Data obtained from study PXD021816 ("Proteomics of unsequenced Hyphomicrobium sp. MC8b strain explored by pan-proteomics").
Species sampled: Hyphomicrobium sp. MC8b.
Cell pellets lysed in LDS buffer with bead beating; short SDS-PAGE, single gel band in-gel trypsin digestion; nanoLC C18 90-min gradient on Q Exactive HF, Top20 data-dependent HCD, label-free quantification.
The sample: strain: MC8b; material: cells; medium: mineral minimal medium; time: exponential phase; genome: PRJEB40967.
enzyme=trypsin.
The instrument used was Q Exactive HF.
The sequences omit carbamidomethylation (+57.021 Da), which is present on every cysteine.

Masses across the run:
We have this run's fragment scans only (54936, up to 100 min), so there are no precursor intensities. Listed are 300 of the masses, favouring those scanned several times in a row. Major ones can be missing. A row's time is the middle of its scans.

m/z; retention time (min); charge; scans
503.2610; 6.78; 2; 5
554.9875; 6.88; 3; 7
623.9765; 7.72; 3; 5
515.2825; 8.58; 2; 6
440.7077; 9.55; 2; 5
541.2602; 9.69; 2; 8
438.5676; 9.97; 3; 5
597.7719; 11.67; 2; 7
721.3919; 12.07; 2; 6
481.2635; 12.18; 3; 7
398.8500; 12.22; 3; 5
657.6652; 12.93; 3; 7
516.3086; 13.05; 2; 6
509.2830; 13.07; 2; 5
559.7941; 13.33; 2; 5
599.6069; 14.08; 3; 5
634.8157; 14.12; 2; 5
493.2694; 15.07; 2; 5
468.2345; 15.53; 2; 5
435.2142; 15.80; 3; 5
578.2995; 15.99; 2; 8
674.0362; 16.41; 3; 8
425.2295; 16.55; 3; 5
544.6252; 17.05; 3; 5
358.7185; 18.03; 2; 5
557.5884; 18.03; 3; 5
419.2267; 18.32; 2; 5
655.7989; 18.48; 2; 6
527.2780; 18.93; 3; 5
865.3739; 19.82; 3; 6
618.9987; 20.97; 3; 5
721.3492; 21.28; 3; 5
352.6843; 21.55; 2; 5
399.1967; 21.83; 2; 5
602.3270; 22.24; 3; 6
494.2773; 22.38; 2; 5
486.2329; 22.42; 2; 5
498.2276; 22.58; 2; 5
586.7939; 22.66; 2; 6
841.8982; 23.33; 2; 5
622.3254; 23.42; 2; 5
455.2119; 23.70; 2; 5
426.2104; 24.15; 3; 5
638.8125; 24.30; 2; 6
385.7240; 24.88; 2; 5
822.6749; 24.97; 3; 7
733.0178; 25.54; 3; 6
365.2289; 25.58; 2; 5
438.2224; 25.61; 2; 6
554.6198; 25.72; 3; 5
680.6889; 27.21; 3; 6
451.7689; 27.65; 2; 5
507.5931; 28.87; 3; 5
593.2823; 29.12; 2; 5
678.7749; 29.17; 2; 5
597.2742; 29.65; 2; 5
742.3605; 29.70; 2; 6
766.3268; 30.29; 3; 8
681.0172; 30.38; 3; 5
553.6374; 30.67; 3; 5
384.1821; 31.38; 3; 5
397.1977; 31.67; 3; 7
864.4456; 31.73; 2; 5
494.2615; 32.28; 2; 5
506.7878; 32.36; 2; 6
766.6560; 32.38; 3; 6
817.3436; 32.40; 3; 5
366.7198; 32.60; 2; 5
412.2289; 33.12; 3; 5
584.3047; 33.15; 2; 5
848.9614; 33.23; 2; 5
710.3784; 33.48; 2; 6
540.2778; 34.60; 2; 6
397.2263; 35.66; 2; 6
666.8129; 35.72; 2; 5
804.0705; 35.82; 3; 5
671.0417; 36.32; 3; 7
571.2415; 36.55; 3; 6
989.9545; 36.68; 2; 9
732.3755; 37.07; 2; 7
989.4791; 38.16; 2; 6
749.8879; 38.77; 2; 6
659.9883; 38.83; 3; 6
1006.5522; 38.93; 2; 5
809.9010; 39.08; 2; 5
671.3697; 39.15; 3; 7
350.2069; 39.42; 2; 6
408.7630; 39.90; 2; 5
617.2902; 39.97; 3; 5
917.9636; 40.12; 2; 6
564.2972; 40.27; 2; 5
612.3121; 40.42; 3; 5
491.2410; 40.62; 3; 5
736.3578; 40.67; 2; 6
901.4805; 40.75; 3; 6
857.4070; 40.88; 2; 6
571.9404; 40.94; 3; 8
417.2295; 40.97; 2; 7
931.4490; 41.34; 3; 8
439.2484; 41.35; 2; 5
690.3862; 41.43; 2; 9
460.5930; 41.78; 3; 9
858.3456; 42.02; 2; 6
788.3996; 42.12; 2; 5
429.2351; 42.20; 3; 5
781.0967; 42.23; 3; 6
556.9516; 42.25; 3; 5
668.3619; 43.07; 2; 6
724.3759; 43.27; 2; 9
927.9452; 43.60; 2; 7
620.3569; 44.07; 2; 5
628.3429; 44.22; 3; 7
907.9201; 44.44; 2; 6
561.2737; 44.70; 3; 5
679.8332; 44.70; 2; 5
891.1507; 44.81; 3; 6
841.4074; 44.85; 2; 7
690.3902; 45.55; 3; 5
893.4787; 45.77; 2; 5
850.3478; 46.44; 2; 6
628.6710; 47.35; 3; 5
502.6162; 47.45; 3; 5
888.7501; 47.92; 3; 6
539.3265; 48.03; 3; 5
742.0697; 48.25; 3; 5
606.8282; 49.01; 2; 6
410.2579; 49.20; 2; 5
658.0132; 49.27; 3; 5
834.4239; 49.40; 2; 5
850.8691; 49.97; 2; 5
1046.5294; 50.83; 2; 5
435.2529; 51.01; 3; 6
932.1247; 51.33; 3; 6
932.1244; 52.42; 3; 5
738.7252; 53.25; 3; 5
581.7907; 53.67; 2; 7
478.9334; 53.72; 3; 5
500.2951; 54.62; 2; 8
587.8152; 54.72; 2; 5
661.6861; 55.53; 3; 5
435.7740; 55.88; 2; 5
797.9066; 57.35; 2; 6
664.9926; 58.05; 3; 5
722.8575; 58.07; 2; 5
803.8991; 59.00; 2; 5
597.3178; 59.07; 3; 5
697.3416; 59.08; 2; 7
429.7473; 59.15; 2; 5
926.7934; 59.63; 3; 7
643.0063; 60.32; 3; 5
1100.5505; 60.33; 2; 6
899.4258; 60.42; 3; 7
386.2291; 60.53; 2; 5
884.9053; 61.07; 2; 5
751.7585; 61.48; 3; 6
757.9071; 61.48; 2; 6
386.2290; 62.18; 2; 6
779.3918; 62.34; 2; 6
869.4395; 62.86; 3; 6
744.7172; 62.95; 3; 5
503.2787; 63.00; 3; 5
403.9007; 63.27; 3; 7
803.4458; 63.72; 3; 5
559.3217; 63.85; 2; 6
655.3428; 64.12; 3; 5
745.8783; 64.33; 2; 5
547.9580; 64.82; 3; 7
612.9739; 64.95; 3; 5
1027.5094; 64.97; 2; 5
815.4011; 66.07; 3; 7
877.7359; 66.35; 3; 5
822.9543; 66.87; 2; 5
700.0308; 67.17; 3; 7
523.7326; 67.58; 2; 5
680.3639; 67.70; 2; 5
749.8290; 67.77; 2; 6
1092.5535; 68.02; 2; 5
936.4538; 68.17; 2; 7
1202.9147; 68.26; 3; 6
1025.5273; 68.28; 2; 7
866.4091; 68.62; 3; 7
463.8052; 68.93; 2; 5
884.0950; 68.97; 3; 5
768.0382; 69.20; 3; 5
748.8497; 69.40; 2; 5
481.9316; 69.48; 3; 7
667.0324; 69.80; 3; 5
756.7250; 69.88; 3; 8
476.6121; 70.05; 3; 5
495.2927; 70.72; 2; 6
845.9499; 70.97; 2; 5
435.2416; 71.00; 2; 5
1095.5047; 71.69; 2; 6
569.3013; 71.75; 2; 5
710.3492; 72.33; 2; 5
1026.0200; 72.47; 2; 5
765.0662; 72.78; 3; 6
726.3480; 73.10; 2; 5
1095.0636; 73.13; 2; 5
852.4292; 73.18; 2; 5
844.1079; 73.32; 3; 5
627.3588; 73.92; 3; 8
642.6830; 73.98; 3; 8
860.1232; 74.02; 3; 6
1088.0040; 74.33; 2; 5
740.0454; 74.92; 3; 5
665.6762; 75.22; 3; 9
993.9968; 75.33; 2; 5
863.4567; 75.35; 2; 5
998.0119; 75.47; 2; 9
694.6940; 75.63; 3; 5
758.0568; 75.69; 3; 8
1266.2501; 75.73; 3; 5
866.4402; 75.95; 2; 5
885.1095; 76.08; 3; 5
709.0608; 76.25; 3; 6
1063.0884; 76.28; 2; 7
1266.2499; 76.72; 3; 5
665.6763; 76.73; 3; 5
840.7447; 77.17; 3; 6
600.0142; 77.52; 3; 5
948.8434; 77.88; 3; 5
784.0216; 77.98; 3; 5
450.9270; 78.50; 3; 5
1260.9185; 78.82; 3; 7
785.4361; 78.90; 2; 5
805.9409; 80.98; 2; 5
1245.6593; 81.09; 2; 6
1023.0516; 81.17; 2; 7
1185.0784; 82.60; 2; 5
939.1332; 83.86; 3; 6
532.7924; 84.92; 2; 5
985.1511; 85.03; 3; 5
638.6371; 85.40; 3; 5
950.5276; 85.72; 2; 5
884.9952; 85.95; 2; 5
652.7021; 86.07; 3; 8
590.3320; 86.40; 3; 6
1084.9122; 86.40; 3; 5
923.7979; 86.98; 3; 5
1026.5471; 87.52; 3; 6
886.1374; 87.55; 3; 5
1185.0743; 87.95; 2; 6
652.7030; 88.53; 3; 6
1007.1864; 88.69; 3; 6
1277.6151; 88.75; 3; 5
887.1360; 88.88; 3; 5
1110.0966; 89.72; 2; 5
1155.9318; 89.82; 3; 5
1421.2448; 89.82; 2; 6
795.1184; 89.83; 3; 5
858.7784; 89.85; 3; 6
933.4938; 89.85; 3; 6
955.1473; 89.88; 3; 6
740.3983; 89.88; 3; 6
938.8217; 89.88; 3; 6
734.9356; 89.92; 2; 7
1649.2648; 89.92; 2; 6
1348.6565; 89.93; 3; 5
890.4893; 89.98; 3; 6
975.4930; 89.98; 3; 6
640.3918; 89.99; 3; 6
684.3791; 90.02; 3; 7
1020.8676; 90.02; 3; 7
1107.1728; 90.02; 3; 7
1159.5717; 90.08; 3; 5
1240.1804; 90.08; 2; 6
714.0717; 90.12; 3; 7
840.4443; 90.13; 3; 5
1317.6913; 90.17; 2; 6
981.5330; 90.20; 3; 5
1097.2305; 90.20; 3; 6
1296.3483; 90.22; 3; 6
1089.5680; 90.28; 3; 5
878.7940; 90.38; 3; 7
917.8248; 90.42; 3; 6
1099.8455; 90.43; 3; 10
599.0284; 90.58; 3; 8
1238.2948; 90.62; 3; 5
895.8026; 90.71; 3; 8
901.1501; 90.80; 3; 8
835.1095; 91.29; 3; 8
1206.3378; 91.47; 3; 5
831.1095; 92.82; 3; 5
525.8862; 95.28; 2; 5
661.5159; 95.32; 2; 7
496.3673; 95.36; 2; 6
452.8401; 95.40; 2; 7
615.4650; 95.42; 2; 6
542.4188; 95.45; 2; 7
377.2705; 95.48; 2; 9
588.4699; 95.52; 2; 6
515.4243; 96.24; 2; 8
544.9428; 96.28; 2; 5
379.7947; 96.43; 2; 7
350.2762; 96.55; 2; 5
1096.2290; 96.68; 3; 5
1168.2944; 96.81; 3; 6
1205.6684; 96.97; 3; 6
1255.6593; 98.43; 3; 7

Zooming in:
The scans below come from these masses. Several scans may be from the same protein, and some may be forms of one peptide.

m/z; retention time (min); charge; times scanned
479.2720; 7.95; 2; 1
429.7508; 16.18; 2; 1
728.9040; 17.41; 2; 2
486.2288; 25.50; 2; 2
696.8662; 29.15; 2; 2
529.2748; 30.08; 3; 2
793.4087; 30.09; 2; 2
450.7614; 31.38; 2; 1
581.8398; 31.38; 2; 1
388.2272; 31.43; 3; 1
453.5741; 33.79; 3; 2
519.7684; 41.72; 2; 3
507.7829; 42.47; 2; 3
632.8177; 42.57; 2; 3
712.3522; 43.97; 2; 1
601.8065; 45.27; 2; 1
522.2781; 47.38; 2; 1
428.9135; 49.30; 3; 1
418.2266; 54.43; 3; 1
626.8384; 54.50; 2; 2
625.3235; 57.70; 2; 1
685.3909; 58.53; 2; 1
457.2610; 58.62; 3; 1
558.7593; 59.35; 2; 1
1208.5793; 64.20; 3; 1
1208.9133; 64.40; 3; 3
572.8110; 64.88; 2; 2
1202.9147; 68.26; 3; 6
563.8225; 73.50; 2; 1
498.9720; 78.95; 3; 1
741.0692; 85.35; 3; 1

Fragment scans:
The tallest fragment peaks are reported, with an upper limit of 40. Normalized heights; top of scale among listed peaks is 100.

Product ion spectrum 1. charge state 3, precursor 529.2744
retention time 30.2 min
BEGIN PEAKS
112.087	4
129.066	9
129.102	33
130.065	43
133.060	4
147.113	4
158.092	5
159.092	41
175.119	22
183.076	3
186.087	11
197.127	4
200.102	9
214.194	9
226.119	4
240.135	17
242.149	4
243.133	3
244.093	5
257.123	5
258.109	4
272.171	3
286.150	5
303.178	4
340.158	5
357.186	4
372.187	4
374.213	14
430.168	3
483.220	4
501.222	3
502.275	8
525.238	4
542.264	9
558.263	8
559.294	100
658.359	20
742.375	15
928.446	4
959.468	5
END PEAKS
Top hit: GAIEKQDWVGQAQR
How sure: 99%
Source protein: Large ribosomal subunit protein bL19 (rplS, A0A1I7NT53, Hyphomicrobium facile)
Fragment matches:
m/z 112.09: R-17 immonium
m/z 129.07: b2
m/z 158.09: y1-17
m/z 159.09: W immonium
m/z 175.12: y1
m/z 186.09: int GQ
m/z 200.10: int QA
m/z 242.15: b3
m/z 243.13: int IE
m/z 244.09: int QD
m/z 257.12: int GQA
m/z 286.15: y2-17
m/z 303.18: y2
m/z 357.19: y3-17
m/z 372.19: int KQD
m/z 374.21: y3
m/z 502.28: y4
m/z 542.26: y5-17
m/z 558.26: int KQDW
m/z 559.29: y5
m/z 658.36: y6
m/z 742.38: b7
m/z 928.45: b8
m/z 959.47: y8

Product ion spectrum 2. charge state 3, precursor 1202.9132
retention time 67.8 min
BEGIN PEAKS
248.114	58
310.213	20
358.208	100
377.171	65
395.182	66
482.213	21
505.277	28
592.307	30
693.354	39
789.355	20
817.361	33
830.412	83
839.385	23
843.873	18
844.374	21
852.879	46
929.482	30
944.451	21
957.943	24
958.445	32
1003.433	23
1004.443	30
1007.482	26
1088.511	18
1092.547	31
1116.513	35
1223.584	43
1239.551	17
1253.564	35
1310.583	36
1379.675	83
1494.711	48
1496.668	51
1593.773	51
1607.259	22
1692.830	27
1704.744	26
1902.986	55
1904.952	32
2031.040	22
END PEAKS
Top hit: HAWSFSTGELHGHEGAPLVIGDVMYVHSSFPNK
How sure: 90%
Fragment matches:
m/z 310.21: int PLV
m/z 358.21: y3
m/z 377.17: b3-18
m/z 395.18: b3
m/z 482.21: b4
m/z 505.28: y4
m/z 592.31: y5
m/z 817.36: b7
m/z 843.87: b16-18^2
m/z 844.37: b16-18^2 13C
m/z 852.88: b16^2
m/z 957.94: b18^2
m/z 958.45: b18^2 13C
m/z 1003.43: b9
m/z 1007.48: b19^2
m/z 1088.51: a10
m/z 1092.55: b21^2
m/z 1116.51: b10
m/z 1253.56: b11
m/z 1310.58: b12
m/z 1593.77: y14
m/z 1692.83: y15
m/z 1704.74: b16
m/z 1902.99: y17
m/z 2031.04: y19

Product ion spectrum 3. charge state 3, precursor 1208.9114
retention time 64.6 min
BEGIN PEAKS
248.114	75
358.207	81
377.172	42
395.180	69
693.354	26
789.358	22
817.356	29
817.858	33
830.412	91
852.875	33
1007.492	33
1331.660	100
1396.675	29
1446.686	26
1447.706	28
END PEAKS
Top hit: HAWSFSTGELHGHEGAPLVIGDVM(ox)YVHSSFPNK with an M+2 precursor
How sure: 50%
Alternative assignments: HAWSFSTGELHGHEGAPLVIGDVMYVH(ox)SSFPNK with an M+2 precursor, probability 10%
The fragments leave the site open.
Fragment matches (top candidate):
m/z 358.21: y3
m/z 377.17: b3-18
m/z 395.18: b3
m/z 817.36: b7
m/z 852.88: b16^2

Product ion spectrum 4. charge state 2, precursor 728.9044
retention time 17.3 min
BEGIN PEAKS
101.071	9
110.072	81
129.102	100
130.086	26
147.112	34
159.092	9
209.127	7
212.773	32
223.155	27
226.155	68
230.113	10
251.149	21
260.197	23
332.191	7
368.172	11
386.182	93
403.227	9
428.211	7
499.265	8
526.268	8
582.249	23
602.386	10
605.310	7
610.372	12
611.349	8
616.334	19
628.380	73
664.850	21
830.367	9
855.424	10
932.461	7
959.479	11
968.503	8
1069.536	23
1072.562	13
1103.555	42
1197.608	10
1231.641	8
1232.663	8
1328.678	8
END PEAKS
Top hit: KPKGEAEDLTQIK
How sure: 99%
Source protein: Large ribosomal subunit protein bL19 (rplS, A0A1I7NT53, Hyphomicrobium facile)
Fragment matches:
m/z 101.07: Q immonium
m/z 129.10: y1-18
m/z 130.09: y1-17
m/z 147.11: y1
m/z 209.13: b2-17
m/z 226.16: b2
m/z 260.20: y2
m/z 428.21: b8^2
m/z 526.27: b10-18^2
m/z 602.39: y5
m/z 611.35: b6
m/z 616.33: y11^2
m/z 664.85: y12^2
m/z 855.42: b8
m/z 968.50: b9
m/z 1069.54: b10
m/z 1103.56: y10
m/z 1197.61: b11
m/z 1231.64: y11

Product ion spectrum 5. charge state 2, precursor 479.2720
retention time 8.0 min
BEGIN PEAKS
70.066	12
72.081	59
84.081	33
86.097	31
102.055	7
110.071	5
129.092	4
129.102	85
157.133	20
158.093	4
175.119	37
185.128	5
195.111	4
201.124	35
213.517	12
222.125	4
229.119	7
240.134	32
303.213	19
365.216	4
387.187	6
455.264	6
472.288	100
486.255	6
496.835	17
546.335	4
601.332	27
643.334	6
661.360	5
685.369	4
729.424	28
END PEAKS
Top hit: VEKEPTVR
How sure: 95%
Source protein: a variant or close relative of Large ribosomal subunit protein bL19 (rplS, A0A1I7NT53, Hyphomicrobium facile)
Fragment matches:
m/z 70.07: P immonium
m/z 72.08: V immonium
m/z 84.08: K-17 immonium
m/z 102.06: E immonium
m/z 158.09: y1-17
m/z 175.12: y1
m/z 201.12: a2
m/z 229.12: b2
m/z 365.22: y6^2
m/z 387.19: int EKE
m/z 455.26: y4-17
m/z 472.29: y4
m/z 486.26: b4
m/z 601.33: y5
m/z 729.42: y6

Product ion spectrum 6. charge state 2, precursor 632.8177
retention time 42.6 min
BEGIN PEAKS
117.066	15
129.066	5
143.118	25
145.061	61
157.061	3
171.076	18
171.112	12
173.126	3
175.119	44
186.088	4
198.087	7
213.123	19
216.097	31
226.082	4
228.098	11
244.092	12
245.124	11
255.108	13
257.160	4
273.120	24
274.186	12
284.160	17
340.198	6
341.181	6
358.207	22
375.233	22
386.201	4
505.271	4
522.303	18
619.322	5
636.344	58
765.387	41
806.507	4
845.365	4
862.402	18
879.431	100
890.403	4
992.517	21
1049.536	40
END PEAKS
Top hit: SGAGINENFTVR
How sure: 50%
Alternative assignments: SGAGLNENFTVR, probability 50%
These differ only by I and L, which have the same mass.
Source protein: Large ribosomal subunit protein bL19 (rplS, A0A1I7NT53, Hyphomicrobium facile)
Fragment matches (top candidate):
m/z 117.07: a2
m/z 129.07: int GA
m/z 143.12: int GI-28
m/z 145.06: b2
m/z 171.11: int GI
m/z 175.12: y1
m/z 186.09: int GAG
m/z 198.09: b3-18
m/z 216.10: b3
m/z 226.08: int NE-18
m/z 244.09: int NE
m/z 245.12: a4
m/z 255.11: b4-18
m/z 257.16: y2-17
m/z 273.12: b4
m/z 274.19: y2
m/z 358.21: y3-17
m/z 375.23: y3
m/z 386.20: b5
m/z 505.27: y4-17
m/z 522.30: y4
m/z 619.32: y5-17
m/z 636.34: y5
m/z 765.39: y6
m/z 862.40: y7-17
m/z 879.43: y7
m/z 890.40: b9
m/z 992.52: y8
m/z 1049.54: y9

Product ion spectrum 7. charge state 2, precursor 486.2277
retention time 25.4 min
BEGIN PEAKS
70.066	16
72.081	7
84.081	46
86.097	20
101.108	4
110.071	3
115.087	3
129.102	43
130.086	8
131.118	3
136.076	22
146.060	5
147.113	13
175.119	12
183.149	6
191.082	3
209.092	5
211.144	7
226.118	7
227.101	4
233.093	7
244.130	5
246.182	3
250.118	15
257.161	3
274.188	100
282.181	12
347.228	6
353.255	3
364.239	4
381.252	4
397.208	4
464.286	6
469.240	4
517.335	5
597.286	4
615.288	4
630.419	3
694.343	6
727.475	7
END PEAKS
Top hit: NYPSSFEK
How sure: 90%
Source protein: Nicotinamidase-related amidase (SAMN04488557_0396, A0A1I7MV85, Hyphomicrobium facile)
Fragment matches:
m/z 70.07: P immonium
m/z 84.08: K-17 immonium
m/z 101.11: K immonium
m/z 129.10: y1-18
m/z 130.09: y1-17
m/z 136.08: Y immonium
m/z 147.11: y1
m/z 250.12: a2
m/z 597.29: y5
m/z 694.34: y6

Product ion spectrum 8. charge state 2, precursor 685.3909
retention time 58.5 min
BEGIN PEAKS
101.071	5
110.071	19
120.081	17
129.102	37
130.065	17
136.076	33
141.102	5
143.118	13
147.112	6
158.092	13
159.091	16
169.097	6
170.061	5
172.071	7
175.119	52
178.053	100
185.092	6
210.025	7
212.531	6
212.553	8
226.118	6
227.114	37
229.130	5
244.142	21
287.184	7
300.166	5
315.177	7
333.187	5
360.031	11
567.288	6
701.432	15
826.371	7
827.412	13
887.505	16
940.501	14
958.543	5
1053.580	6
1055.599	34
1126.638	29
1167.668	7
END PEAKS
Top hit: SRAPAWSALIAAR
How sure: 99%
Source protein: Group 1 glycosyl transferase (HYPDE_24478, N0B7T1, Hyphomicrobium denitrificans)
Fragment matches:
m/z 141.10: int AP-28
m/z 158.09: y1-17
m/z 159.09: W immonium
m/z 169.10: int AP
m/z 175.12: y1
m/z 227.11: b2-17
m/z 229.13: y2-17
m/z 244.14: b2
m/z 287.18: a3
m/z 300.17: y3-17
m/z 315.18: b3
m/z 701.43: y7
m/z 827.41: b8
m/z 887.51: y8
m/z 940.50: b9
m/z 958.54: y9
m/z 1053.58: b10
m/z 1055.60: y10
m/z 1126.64: y11

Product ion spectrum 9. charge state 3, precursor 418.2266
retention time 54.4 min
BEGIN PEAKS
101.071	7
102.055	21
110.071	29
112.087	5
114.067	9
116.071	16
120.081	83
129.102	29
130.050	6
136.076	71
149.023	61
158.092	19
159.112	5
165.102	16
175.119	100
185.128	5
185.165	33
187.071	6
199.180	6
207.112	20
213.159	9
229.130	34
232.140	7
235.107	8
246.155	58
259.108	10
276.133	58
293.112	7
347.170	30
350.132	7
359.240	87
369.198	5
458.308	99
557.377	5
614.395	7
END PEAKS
Top hit: FQAYEGVVIAR
How sure: 99%
Source protein: Large ribosomal subunit protein bL19 (rplS, A0A1I7NT53, Hyphomicrobium facile)
Fragment matches:
m/z 101.07: Q immonium
m/z 102.06: E immonium
m/z 112.09: R-17 immonium
m/z 120.08: F immonium
m/z 136.08: Y immonium
m/z 158.09: y1-17
m/z 175.12: y1
m/z 185.13: int IA
m/z 185.17: int VI-28
m/z 187.07: int EG
m/z 207.11: int AY-28
m/z 213.16: int VI
m/z 229.13: y2-17
m/z 235.11: int AY
m/z 246.16: y2
m/z 259.11: b2-17
m/z 276.13: b2
m/z 293.11: int YE
m/z 347.17: b3
m/z 350.13: int YEG
m/z 359.24: y3
m/z 458.31: y4
m/z 557.38: y5
m/z 614.40: y6

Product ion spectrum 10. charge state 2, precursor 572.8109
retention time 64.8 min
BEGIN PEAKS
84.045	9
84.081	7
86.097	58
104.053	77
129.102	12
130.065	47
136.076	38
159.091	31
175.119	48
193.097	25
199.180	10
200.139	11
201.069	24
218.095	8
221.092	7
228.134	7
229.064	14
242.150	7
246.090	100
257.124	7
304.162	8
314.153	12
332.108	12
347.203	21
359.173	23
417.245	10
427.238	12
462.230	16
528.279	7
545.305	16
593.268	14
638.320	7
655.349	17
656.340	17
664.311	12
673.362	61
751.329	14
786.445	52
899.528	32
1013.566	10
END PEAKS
Top hit: MNIIQQLER
How sure: 99%
Source protein: Large ribosomal subunit protein bL19 (rplS, A0A1I7NT53, Hyphomicrobium facile)
Fragment matches:
m/z 84.05: E-18 immonium
m/z 86.10: L/I immonium
m/z 104.05: M immonium
m/z 175.12: y1
m/z 200.14: int NI-28
m/z 218.10: a2
m/z 228.13: int NI
m/z 229.06: b2-17
m/z 242.15: int IQ
m/z 246.09: b2
m/z 257.12: int QQ
m/z 304.16: y2
m/z 359.17: b3
m/z 417.25: y3
m/z 528.28: y4-17
m/z 545.31: y4
m/z 655.35: y5-18
m/z 656.34: y5-17
m/z 673.36: y5
m/z 786.45: y6
m/z 899.53: y7
m/z 1013.57: y8

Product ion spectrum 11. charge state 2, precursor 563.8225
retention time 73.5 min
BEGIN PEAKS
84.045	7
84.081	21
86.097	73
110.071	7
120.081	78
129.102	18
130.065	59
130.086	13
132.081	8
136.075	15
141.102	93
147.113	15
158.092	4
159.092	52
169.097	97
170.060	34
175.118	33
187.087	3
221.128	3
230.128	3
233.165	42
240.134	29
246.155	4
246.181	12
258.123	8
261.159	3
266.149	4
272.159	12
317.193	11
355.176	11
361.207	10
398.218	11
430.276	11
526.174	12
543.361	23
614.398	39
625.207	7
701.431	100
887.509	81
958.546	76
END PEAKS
Relative to scan 8, this peptide measures about 243.14 Da lighter. Recurring here: that scan's y1, y7, y8 and y9.
Top hit: APAWSALIAAR
How sure: 99%
Source protein: Group 1 glycosyl transferase (HYPDE_24478, N0B7T1, Hyphomicrobium denitrificans)
Fragment matches:
m/z 86.10: L/I immonium
m/z 141.10: a2
m/z 158.09: y1-17
m/z 159.09: W immonium
m/z 169.10: b2
m/z 175.12: y1
m/z 230.13: int AW-28
m/z 240.13: b3
m/z 246.16: y2
m/z 258.12: int AW
m/z 272.16: int SAL
m/z 317.19: y3
m/z 355.18: int PAW
m/z 430.28: y4
m/z 543.36: y5
m/z 614.40: y6
m/z 701.43: y7
m/z 887.51: y8
m/z 958.55: y9

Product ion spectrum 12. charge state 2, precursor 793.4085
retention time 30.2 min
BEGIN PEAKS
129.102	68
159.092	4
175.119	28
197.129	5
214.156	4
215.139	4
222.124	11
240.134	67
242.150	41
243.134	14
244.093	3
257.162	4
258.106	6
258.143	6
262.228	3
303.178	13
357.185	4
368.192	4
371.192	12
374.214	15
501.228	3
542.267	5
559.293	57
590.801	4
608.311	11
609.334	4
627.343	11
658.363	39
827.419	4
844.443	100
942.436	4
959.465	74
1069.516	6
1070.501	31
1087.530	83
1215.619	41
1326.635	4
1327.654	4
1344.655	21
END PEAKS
Same neutral mass as scan 1, in a different charge state and at about the same time. Recurring here: scan 1's b3, y1, y2, y3, y5, y6 and y8.
Top hit: GAIEKQDWVGQAQR
How sure: 99%
Source protein: Large ribosomal subunit protein bL19 (rplS, A0A1I7NT53, Hyphomicrobium facile)
Fragment matches:
m/z 159.09: W immonium
m/z 175.12: y1
m/z 214.16: a3
m/z 215.14: int IE-28
m/z 240.13: int EK-18
m/z 242.15: b3
m/z 243.13: int IE
m/z 244.09: int QD
m/z 257.16: int KQ
m/z 258.14: int EK
m/z 303.18: y2
m/z 357.19: y3-17
m/z 371.19: b4
m/z 374.21: y3
m/z 501.23: int EKQD
m/z 542.27: y5-17
m/z 559.29: y5
m/z 608.31: y10^2
m/z 609.33: b6-18
m/z 627.34: b6
m/z 658.36: y6
m/z 827.42: y7-17
m/z 844.44: y7
m/z 942.44: y8-17
m/z 959.47: y8
m/z 1069.52: y9-18
m/z 1070.50: y9-17
m/z 1087.53: y9
m/z 1215.62: y10
m/z 1326.64: y11-18
m/z 1327.65: y11-17
m/z 1344.66: y11

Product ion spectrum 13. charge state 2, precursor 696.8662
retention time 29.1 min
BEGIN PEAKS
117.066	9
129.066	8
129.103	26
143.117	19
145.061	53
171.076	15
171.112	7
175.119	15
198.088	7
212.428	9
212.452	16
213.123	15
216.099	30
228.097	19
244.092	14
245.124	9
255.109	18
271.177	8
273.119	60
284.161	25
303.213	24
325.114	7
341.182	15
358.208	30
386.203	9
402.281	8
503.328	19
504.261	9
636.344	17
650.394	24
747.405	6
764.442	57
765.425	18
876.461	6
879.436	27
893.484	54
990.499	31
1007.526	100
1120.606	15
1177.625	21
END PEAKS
Top hit: SGAGINENFTVRK
How sure: 50%
Alternative assignments: SGAGLNENFTVRK, probability 50%
These differ only by I and L, which have the same mass.
Source protein: Large ribosomal subunit protein bL19 (rplS, A0A1I7NT53, Hyphomicrobium facile)
Fragment matches (top candidate):
m/z 117.07: a2
m/z 129.07: int GA
m/z 129.10: y1-18
m/z 143.12: int GI-28
m/z 145.06: b2
m/z 171.11: int GI
m/z 198.09: b3-18
m/z 216.10: b3
m/z 244.09: int NE
m/z 245.12: a4
m/z 255.11: b4-18
m/z 273.12: b4
m/z 303.21: y2
m/z 358.21: a5
m/z 386.20: b5
m/z 402.28: y3
m/z 503.33: y4
m/z 504.26: y8^2
m/z 650.39: y5
m/z 747.41: y6-17
m/z 764.44: y6
m/z 876.46: y7-17
m/z 893.48: y7
m/z 990.50: y8-17
m/z 1007.53: y8
m/z 1120.61: y9
m/z 1177.63: y10

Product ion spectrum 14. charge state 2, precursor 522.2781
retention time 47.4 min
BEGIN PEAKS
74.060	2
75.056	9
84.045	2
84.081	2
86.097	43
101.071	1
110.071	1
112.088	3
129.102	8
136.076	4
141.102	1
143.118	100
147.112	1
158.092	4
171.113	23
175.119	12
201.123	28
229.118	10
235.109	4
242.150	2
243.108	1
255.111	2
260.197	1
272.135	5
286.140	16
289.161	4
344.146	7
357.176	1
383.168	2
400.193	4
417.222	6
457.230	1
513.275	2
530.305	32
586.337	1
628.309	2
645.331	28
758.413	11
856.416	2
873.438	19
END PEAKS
Top hit: GIDIDLQNR
How sure: 99%
Source protein: Large ribosomal subunit protein bL19 (rplS, A0A1I7NT53, Hyphomicrobium facile)
Fragment matches:
m/z 84.05: Q-17 immonium
m/z 86.10: L/I immonium
m/z 101.07: Q immonium
m/z 112.09: R-17 immonium
m/z 143.12: a2
m/z 158.09: y1-17
m/z 171.11: b2
m/z 175.12: y1
m/z 201.12: int ID-28
m/z 229.12: int ID
m/z 242.15: int LQ
m/z 243.11: int QN
m/z 272.14: y2-17
m/z 286.14: b3
m/z 289.16: y2
m/z 344.15: int DID
m/z 357.18: int DLQ
m/z 400.19: y3-17
m/z 417.22: y3
m/z 457.23: int IDID
m/z 513.28: p-18^2
m/z 530.31: y4
m/z 628.31: y5-17
m/z 645.33: y5
m/z 758.41: y6
m/z 856.42: y7-17
m/z 873.44: y7

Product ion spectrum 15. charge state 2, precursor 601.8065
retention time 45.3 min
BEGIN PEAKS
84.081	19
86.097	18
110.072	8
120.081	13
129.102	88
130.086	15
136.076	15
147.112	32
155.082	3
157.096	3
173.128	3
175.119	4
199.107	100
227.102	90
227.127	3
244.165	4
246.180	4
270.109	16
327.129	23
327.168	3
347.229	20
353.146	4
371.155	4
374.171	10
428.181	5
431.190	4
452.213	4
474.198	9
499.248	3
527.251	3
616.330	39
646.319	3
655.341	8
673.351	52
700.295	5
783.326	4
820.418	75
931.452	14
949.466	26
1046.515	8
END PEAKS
Top hit: GVPEFGPGDTVK
How sure: 99%
Source protein: Large ribosomal subunit protein bL19 (rplS, A0A1I7NT53, Hyphomicrobium facile)
Fragment matches:
m/z 84.08: K-17 immonium
m/z 120.08: F immonium
m/z 129.10: a2
m/z 130.09: y1-17
m/z 147.11: y1
m/z 155.08: int GP
m/z 157.10: b2
m/z 199.11: int PE-28
m/z 227.10: int PE
m/z 246.18: y2
m/z 270.11: int PGD
m/z 327.13: int GPGD
m/z 347.23: y3
m/z 371.16: int PGDT
m/z 374.17: int PEF
m/z 431.19: int PEFG
m/z 616.33: y6
m/z 655.34: y7-18
m/z 673.35: y7
m/z 820.42: y8
m/z 931.45: y9-18
m/z 949.47: y9
m/z 1046.52: y10

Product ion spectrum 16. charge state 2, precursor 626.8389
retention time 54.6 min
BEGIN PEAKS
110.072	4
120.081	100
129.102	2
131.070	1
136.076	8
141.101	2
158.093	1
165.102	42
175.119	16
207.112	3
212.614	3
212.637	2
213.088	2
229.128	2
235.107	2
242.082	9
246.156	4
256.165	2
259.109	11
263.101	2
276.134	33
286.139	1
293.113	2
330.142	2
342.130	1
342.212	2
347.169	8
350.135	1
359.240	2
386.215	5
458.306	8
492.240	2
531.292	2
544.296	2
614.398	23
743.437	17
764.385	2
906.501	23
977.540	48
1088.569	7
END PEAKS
Same neutral mass as scan 9, in a different charge state and at about the same time. Shared peaks include that scan's b2, b3, y1, y2, y3, y4 and y6.
Top hit: FQAYEGVVIAR
How sure: 99%
Source protein: Large ribosomal subunit protein bL19 (rplS, A0A1I7NT53, Hyphomicrobium facile)
Fragment matches:
m/z 120.08: F immonium
m/z 136.08: Y immonium
m/z 158.09: y1-17
m/z 175.12: y1
m/z 207.11: int AY-28
m/z 229.13: y2-17
m/z 235.11: int AY
m/z 246.16: y2
m/z 256.17: int GVV
m/z 259.11: b2-17
m/z 276.13: b2
m/z 286.14: int EGV
m/z 293.11: int YE
m/z 330.14: b3-17
m/z 342.21: y3-17
m/z 347.17: b3
m/z 350.14: int YEG
m/z 359.24: y3
m/z 458.31: y4
m/z 544.30: y10-18^2
m/z 614.40: y6
m/z 743.44: y7
m/z 906.50: y8
m/z 977.54: y9
m/z 1088.57: y10-17

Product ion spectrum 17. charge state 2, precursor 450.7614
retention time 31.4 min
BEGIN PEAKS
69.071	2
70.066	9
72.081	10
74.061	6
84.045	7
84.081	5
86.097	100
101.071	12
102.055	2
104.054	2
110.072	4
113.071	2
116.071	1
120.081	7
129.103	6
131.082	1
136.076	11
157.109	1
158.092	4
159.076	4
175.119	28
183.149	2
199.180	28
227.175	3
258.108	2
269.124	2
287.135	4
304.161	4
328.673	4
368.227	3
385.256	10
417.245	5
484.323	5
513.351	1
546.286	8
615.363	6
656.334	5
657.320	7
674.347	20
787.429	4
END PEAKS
Top hit: IIQELER
How sure: 99%
Source protein: Large ribosomal subunit protein bL19 (rplS, A0A1I7NT53, Hyphomicrobium facile) (or a close relative)
Fragment matches:
m/z 84.05: E-18 immonium
m/z 86.10: L/I immonium
m/z 101.07: Q immonium
m/z 102.06: E immonium
m/z 157.11: y1-18
m/z 158.09: y1-17
m/z 175.12: y1
m/z 199.18: a2
m/z 227.18: b2
m/z 258.11: int QE
m/z 287.14: y2-17
m/z 304.16: y2
m/z 328.67: y5-18^2
m/z 417.25: y3
m/z 546.29: y4
m/z 656.33: y5-18
m/z 657.32: y5-17
m/z 674.35: y5
m/z 787.43: y6

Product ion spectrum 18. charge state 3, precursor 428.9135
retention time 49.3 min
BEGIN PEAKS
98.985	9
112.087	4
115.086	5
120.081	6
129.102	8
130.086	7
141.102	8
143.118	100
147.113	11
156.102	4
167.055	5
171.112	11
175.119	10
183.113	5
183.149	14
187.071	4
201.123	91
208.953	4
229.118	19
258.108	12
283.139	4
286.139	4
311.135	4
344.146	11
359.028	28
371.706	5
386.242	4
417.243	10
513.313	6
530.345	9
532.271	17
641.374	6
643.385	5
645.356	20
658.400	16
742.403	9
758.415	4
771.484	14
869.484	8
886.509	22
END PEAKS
Against scan 14, the neutral mass is about 241.18 Da heavier. The peaks in common include that scan's b2 and b3. Shifted by that mass: that scan's y2 to 530.35 (y4 here), y3 to 658.40 (y5 here), y4 to 771.48 (y6 here), y5 to 886.51 (y7 here).
Top hit: GIDIDLQNRLK
How sure: 99%
Source protein: Large ribosomal subunit protein bL19 (rplS, A0A1I7NT53, Hyphomicrobium facile)
Fragment matches:
m/z 112.09: R-17 immonium
m/z 129.10: y1-18
m/z 130.09: y1-17
m/z 143.12: a2
m/z 147.11: y1
m/z 171.11: b2
m/z 201.12: int ID-28
m/z 229.12: int ID
m/z 286.14: b3
m/z 344.15: int DID
m/z 386.24: y6^2
m/z 513.31: y4-17
m/z 530.35: y4
m/z 641.37: y5-17
m/z 658.40: y5
m/z 771.48: y6
m/z 869.48: y7-17
m/z 886.51: y7

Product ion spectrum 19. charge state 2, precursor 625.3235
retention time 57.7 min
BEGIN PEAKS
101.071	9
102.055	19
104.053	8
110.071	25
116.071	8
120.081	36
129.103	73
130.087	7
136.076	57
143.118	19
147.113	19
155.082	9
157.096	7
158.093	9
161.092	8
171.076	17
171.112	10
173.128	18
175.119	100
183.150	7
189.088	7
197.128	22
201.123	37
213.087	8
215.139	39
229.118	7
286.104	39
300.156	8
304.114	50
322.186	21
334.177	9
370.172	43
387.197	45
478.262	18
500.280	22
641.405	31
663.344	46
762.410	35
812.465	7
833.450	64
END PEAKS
Top hit: no peptide assigned

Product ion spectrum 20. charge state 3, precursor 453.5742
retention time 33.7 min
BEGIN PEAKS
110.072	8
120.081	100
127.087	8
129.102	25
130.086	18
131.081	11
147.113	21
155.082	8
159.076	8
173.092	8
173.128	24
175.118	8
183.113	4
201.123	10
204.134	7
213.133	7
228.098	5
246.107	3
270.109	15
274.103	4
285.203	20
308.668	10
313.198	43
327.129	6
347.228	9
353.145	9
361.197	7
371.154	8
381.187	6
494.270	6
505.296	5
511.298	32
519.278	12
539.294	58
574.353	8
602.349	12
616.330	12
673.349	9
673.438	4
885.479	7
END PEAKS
Against scan 15, this peptide measures about 156.10 Da heavier. Shared peaks include scan 15's y1, y3, y6 and y7. Shifted by that mass: scan 15's b2 to 313.20 (b3 here).
Top hit: RGVPEFGPGDTVK
How sure: 99%
Source protein: Large ribosomal subunit protein bL19 (rplS, A0A1I7NT53, Hyphomicrobium facile)
Fragment matches:
m/z 120.08: F immonium
m/z 127.09: int GP-28
m/z 129.10: y1-18
m/z 130.09: y1-17
m/z 147.11: y1
m/z 155.08: int GP
m/z 173.13: int TV-28
m/z 183.11: int TV-18
m/z 201.12: int TV
m/z 270.11: int PGD
m/z 274.10: int GDT
m/z 285.20: a3
m/z 308.67: y6^2
m/z 313.20: b3
m/z 327.13: int GPGD
m/z 347.23: y3
m/z 371.15: int PGDT
m/z 511.30: a5
m/z 519.28: y5
m/z 539.29: b5
m/z 616.33: y6
m/z 673.35: y7

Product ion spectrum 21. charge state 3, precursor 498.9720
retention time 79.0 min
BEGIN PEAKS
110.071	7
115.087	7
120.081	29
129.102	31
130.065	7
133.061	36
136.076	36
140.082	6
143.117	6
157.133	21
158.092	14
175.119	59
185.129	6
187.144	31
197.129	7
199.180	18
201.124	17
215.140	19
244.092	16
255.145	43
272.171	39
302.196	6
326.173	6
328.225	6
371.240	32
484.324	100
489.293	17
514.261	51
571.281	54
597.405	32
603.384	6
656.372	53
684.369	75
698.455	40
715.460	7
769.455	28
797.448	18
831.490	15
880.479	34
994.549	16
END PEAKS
Top hit: RDIEGLLTIIVPR
How sure: 99%
Source protein: a variant or close relative of 3-deoxy-D-manno-octulosonic acid transferase (SAMN04488557_2598, A0A1I7NLK6, Hyphomicrobium facile)
Fragment matches:
m/z 158.09: y1-17
m/z 175.12: y1
m/z 187.14: int LT-28
m/z 197.13: int VP
m/z 215.14: int LT
m/z 255.15: y2-17
m/z 272.17: y2
m/z 328.23: int LLT
m/z 371.24: y3
m/z 484.32: y4
m/z 514.26: b4
m/z 571.28: b5
m/z 597.41: y5
m/z 603.38: y11-18^2
m/z 656.37: a6
m/z 684.37: b6
m/z 698.46: y6
m/z 769.46: a7
m/z 797.45: b7
m/z 880.48: b8-18
m/z 994.55: b9-17

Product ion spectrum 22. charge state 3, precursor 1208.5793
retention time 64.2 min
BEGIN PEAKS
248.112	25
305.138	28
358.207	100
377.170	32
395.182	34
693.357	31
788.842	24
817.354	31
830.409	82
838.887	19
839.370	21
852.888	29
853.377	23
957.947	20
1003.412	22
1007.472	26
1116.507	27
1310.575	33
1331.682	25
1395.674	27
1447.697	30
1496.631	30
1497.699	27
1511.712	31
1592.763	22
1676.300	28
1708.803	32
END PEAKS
Top hit: HAWSFSTGELHGHEGAPLVIGDVM(ox)YVHSSFPNK with an M+1 precursor
How sure: 75%
Alternative assignments: HAWSFSTGELHGHEGAPLVIGDVMYVH(ox)SSFPNK with an M+1 precursor, probability 10%
The fragments leave the site open.
Fragment matches (top candidate):
m/z 358.21: y3
m/z 377.17: b3-18
m/z 395.18: b3
m/z 788.84: b14^2
m/z 817.35: b7
m/z 852.89: b16^2
m/z 957.95: b18^2
m/z 1003.41: b9
m/z 1007.47: b19^2
m/z 1116.51: b10
m/z 1310.58: b12
m/z 1497.70: y28^2
m/z 1592.76: y14-17
m/z 1708.80: y15

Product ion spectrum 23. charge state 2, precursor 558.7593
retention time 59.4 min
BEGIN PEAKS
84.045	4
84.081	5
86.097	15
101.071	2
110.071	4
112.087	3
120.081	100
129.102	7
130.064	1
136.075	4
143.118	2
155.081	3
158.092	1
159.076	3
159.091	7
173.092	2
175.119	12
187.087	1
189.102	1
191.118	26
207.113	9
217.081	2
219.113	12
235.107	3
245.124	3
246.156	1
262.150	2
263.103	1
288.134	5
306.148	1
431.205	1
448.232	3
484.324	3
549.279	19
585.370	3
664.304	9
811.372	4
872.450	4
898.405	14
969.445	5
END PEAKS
Top hit: FASFDTWSR
How sure: 99%
Source protein: 3-deoxy-D-manno-octulosonic acid transferase (SAMN04488557_2598, A0A1I7NLK6, Hyphomicrobium facile)
Fragment matches:
m/z 112.09: R-17 immonium
m/z 120.08: F immonium
m/z 158.09: y1-17
m/z 159.08: int AS
m/z 159.09: W immonium
m/z 175.12: y1
m/z 191.12: a2
m/z 207.11: int SF-28
m/z 217.08: int DT
m/z 219.11: b2
m/z 235.11: int SF
m/z 245.12: y2-17
m/z 262.15: y2
m/z 263.10: int FD
m/z 288.13: b3-18
m/z 306.15: b3
m/z 431.21: y3-17
m/z 448.23: y3
m/z 549.28: y4
m/z 664.30: y5
m/z 811.37: y6
m/z 898.41: y7
m/z 969.45: y8

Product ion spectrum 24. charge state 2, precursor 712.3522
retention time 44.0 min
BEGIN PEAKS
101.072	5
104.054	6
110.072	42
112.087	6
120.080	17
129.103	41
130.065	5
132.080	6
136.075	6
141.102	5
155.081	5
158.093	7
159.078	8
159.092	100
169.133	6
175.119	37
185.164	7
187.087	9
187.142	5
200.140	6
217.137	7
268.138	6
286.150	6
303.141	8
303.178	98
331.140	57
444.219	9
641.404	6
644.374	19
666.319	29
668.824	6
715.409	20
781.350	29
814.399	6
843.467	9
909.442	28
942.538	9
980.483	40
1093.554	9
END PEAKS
Top hit: SGWLAKDTFDQR
How sure: 99%
Source protein: Membrane fusion protein, multidrug efflux system (SAMN04488557_3195, A0A1I7NSA7, Hyphomicrobium facile)
Fragment matches:
m/z 101.07: Q immonium
m/z 112.09: R-17 immonium
m/z 120.08: F immonium
m/z 158.09: y1-17
m/z 159.09: W immonium
m/z 175.12: y1
m/z 200.14: int AK
m/z 286.15: y2-17
m/z 303.14: a3
m/z 303.18: y2
m/z 331.14: b3
m/z 444.22: b4
m/z 666.32: y5
m/z 668.82: y11^2
m/z 781.35: y6
m/z 909.44: y7
m/z 980.48: y8
m/z 1093.55: y9

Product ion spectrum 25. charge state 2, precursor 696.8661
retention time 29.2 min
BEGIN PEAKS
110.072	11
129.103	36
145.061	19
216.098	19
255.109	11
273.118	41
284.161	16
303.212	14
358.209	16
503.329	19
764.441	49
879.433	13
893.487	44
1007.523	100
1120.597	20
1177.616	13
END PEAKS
Top hit: SGAGINENFTVRK
How sure: 50%
Alternative assignments: SGAGLNENFTVRK, probability 50%
These differ only by I and L, which have the same mass.
Source protein: Large ribosomal subunit protein bL19 (rplS, A0A1I7NT53, Hyphomicrobium facile)
Fragment matches (top candidate):
m/z 129.10: y1-18
m/z 145.06: b2
m/z 216.10: b3
m/z 255.11: b4-18
m/z 273.12: b4
m/z 303.21: y2
m/z 503.33: y4
m/z 764.44: y6
m/z 893.49: y7
m/z 1007.52: y8
m/z 1120.60: y9
m/z 1177.62: y10

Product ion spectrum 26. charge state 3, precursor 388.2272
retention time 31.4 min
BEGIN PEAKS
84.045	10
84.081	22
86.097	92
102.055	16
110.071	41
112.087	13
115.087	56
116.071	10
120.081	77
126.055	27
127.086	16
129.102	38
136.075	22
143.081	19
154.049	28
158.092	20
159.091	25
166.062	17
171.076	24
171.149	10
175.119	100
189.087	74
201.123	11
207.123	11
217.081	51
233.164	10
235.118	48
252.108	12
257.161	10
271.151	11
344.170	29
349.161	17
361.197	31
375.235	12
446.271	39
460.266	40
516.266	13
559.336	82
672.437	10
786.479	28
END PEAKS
Top hit: AAPHNLLATVR
How sure: 90%
Source protein: Putative ABC transport system permease protein (SAMN04488557_3267, A0A1I7NSJ4, Hyphomicrobium facile)
Fragment matches:
m/z 86.10: L/I immonium
m/z 110.07: H immonium
m/z 112.09: R-17 immonium
m/z 115.09: a2
m/z 143.08: b2
m/z 158.09: y1-17
m/z 175.12: y1
m/z 257.16: y2-17
m/z 349.16: int PHN
m/z 375.24: y3
m/z 446.27: y4
m/z 672.44: y6
m/z 786.48: y7

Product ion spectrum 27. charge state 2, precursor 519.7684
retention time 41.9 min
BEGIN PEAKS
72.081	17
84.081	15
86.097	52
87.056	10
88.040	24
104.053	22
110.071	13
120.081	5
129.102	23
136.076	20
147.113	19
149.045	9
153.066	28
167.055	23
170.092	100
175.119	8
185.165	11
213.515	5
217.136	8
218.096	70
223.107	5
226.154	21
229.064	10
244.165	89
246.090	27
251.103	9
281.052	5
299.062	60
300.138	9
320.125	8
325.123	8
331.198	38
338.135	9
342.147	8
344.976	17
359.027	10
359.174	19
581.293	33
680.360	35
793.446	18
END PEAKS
Top hit: none found

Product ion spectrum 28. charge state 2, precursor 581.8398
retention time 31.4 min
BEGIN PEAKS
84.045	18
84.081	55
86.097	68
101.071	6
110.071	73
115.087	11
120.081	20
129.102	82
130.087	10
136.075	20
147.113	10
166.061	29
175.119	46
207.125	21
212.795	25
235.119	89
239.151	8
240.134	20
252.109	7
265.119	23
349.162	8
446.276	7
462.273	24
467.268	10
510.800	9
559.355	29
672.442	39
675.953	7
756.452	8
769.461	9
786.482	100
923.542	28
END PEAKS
Same neutral mass as scan 26, in a different charge state and at about the same time. The peaks in common include scan 26's y1, y4, y6 and y7.
Top hit: AAPHNLLATVR
How sure: 98%
Source protein: Putative ABC transport system permease protein (SAMN04488557_3267, A0A1I7NSJ4, Hyphomicrobium facile)
Fragment matches:
m/z 86.10: L/I immonium
m/z 110.07: H immonium
m/z 115.09: a2
m/z 175.12: y1
m/z 207.13: int PH-28
m/z 235.12: int PH
m/z 240.13: b3
m/z 252.11: int HN
m/z 349.16: int PHN
m/z 446.28: y4
m/z 462.27: y8^2
m/z 510.80: y9^2
m/z 559.36: y5
m/z 672.44: y6
m/z 769.46: y7-17
m/z 786.48: y7
m/z 923.54: y8

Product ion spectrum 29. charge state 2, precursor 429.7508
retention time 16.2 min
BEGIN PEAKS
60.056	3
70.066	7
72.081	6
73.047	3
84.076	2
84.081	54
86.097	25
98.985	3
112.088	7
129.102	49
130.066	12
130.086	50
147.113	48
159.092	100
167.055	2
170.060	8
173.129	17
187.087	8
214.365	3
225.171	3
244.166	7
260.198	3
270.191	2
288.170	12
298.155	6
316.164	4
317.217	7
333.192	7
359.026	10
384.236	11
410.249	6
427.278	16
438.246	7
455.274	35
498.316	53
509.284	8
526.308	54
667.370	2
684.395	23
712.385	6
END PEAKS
Top hit: RLNAAWK
How sure: 99%
Source protein: Large ribosomal subunit protein bL19 (rplS, A0A1I7NT53, Hyphomicrobium facile)
Fragment matches:
m/z 84.08: K-17 immonium
m/z 86.10: L/I immonium
m/z 112.09: R-17 immonium
m/z 129.10: y1-18
m/z 130.09: y1-17
m/z 147.11: y1
m/z 159.09: W immonium
m/z 270.19: b2
m/z 316.16: y2-17
m/z 333.19: y2
m/z 384.24: b3
m/z 427.28: a4
m/z 438.25: b4-17
m/z 455.27: b4
m/z 498.32: a5
m/z 509.28: b5-17
m/z 526.31: b5
m/z 684.40: a6
m/z 712.39: b6

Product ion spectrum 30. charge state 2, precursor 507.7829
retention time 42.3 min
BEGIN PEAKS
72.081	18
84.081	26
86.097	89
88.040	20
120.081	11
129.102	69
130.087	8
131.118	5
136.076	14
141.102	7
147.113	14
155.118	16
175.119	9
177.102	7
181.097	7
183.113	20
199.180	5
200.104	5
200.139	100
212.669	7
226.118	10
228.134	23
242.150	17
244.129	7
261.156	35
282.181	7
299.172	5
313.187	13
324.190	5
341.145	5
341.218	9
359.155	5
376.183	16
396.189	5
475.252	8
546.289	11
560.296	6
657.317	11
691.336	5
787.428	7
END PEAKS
Top hit: NIIQELER
How sure: 35%
Source protein: Large ribosomal subunit protein bL19 (rplS, A0A1I7NT53, Hyphomicrobium facile) (or a close relative), if the peptide is right
Fragment matches:
m/z 86.10: L/I immonium
m/z 175.12: y1
m/z 200.14: a2
m/z 228.13: b2
m/z 324.19: b3-17
m/z 341.22: b3
m/z 546.29: y4
m/z 657.32: y5-17
m/z 787.43: y6

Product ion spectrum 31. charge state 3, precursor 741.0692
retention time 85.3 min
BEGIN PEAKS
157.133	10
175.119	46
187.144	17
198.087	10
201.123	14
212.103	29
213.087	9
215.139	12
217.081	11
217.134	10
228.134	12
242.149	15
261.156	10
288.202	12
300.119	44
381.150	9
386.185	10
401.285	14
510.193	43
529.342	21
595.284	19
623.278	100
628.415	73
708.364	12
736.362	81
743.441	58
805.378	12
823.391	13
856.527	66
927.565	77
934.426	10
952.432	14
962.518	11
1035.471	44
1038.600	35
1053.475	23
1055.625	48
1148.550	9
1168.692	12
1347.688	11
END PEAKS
Top hit: HGDAEIISETLQAIDVQLIR
How sure: 99%
Source protein: 3-deoxy-D-manno-octulosonic acid transferase (SAMN04488557_2598, A0A1I7NLK6, Hyphomicrobium facile)
Fragment matches:
m/z 175.12: y1
m/z 187.14: int TL-28
m/z 201.12: int IS
m/z 215.14: int TL
m/z 217.08: int SE
m/z 228.13: int VQ
m/z 242.15: int LQ
m/z 288.20: y2
m/z 381.15: b4
m/z 401.29: y3
m/z 510.19: b5
m/z 529.34: y4
m/z 595.28: a6
m/z 623.28: b6
m/z 628.42: y5
m/z 708.36: a7
m/z 736.36: b7
m/z 743.44: y6
m/z 805.38: b8-18
m/z 823.39: b8
m/z 856.53: y7
m/z 927.57: y8
m/z 934.43: b9-18
m/z 952.43: b9
m/z 1035.47: b10-18
m/z 1038.60: y9-17
m/z 1053.48: b10
m/z 1055.63: y9
m/z 1148.55: b11-18
m/z 1168.69: y10

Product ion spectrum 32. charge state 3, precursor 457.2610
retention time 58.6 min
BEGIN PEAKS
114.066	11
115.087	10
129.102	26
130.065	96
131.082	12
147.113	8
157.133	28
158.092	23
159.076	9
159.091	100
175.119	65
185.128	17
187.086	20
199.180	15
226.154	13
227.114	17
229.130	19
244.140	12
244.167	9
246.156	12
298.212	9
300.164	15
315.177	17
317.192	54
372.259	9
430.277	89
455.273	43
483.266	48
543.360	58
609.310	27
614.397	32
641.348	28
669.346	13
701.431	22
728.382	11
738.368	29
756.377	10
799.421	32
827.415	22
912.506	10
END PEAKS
The same neutral mass as scan 8, at another charge and at about the same time. The peaks in common include that scan's b2, b3, b8, y1 and y7.
Top hit: SRAPAWSALIAAR
How sure: 99%
Source protein: Group 1 glycosyl transferase (HYPDE_24478, N0B7T1, Hyphomicrobium denitrificans)
Fragment matches:
m/z 131.08: int SA-28
m/z 157.13: int AL-28
m/z 158.09: b3^2
m/z 159.08: int SA
m/z 159.09: W immonium
m/z 175.12: y1
m/z 185.13: int AL
m/z 227.11: b2-17
m/z 229.13: y2-17
m/z 244.14: b2
m/z 246.16: y2
m/z 298.21: int ALI
m/z 300.16: y3-17
m/z 315.18: b3
m/z 317.19: y3
m/z 430.28: y4
m/z 455.27: a5
m/z 483.27: b5
m/z 543.36: y5
m/z 614.40: y6
m/z 641.35: a6
m/z 669.35: b6
m/z 701.43: y7
m/z 728.38: a7
m/z 738.37: b7-18
m/z 756.38: b7
m/z 799.42: a8
m/z 827.42: b8

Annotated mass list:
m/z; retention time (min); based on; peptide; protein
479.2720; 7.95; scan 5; VEKEPTVR; a variant or close relative of rplS
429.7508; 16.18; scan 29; RLNAAWK; rplS
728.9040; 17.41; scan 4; KPKGEAEDLTQIK; rplS
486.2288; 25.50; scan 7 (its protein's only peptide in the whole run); NYPSSFEK; Nicotinamidase-related amidase (A0A1I7MV85) (rests on one peptide)
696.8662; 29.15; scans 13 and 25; SGAGINENFTVRK (I or L uncertain); rplS
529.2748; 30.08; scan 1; GAIEKQDWVGQAQR; rplS
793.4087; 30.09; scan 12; GAIEKQDWVGQAQR; rplS
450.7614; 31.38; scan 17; IIQELER; rplS (or a close relative)
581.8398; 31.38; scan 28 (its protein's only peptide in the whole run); AAPHNLLATVR; Putative ABC transport system permease protein (A0A1I7NSJ4) (rests on one peptide)
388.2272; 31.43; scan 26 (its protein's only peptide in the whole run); AAPHNLLATVR; Putative ABC transport system permease protein (A0A1I7NSJ4) (rests on one peptide)
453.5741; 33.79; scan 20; RGVPEFGPGDTVK; rplS
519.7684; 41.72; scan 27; unassigned; -
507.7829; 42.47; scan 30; NIIQELER (only a guess); rplS (or a close relative), if the peptide is right
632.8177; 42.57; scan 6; SGAGINENFTVR (I or L uncertain); rplS
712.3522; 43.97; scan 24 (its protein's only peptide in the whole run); SGWLAKDTFDQR; Membrane fusion protein, multidrug efflux system (A0A1I7NSA7) (rests on one peptide)
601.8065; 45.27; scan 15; GVPEFGPGDTVK; rplS
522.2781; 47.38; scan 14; GIDIDLQNR; rplS
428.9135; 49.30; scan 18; GIDIDLQNRLK; rplS
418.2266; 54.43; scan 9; FQAYEGVVIAR; rplS
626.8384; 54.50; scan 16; FQAYEGVVIAR; rplS
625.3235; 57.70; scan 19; unassigned; -
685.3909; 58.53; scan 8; SRAPAWSALIAAR; Group 1 glycosyl transferase (N0B7T1)
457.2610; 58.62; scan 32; SRAPAWSALIAAR; Group 1 glycosyl transferase (N0B7T1)
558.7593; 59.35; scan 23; FASFDTWSR; 3-deoxy-D-manno-octulosonic acid transferase (A0A1I7NLK6)
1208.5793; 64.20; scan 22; HAWSFSTGELHGHEGAPLVIGDVM(ox)YVHSSFPNK with an M+1 precursor (site uncertain); -
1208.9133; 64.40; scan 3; HAWSFSTGELHGHEGAPLVIGDVM(ox)YVHSSFPNK with an M+2 precursor (only a guess); -
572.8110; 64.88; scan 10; MNIIQQLER; rplS
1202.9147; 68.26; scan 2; HAWSFSTGELHGHEGAPLVIGDVMYVHSSFPNK; -
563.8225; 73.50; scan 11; APAWSALIAAR; Group 1 glycosyl transferase (N0B7T1)
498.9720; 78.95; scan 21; RDIEGLLTIIVPR; a variant or close relative of 3-deoxy-D-manno-octulosonic acid transferase (A0A1I7NLK6)
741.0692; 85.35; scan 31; HGDAEIISETLQAIDVQLIR; 3-deoxy-D-manno-octulosonic acid transferase (A0A1I7NLK6)

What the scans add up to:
- Scans 1, 4, 5, 6, 9, 10, 12, 13, 14, 15, 16, 17, 18, 20, 25 and 29: 13 peptides of Large ribosomal subunit protein bL19 (rplS, A0A1I7NT53, Hyphomicrobium facile) or of its close relatives. Scan 30 may belong here too.
- Scans 8, 11 and 32: 2 peptides of Group 1 glycosyl transferase (HYPDE_24478, N0B7T1, Hyphomicrobium denitrificans). These scans cover residues 94-106 of its 401 residues.
- Scans 21, 23 and 31: 3 peptides of 3-deoxy-D-manno-octulosonic acid transferase (SAMN04488557_2598, A0A1I7NLK6, Hyphomicrobium facile) or of its close relatives.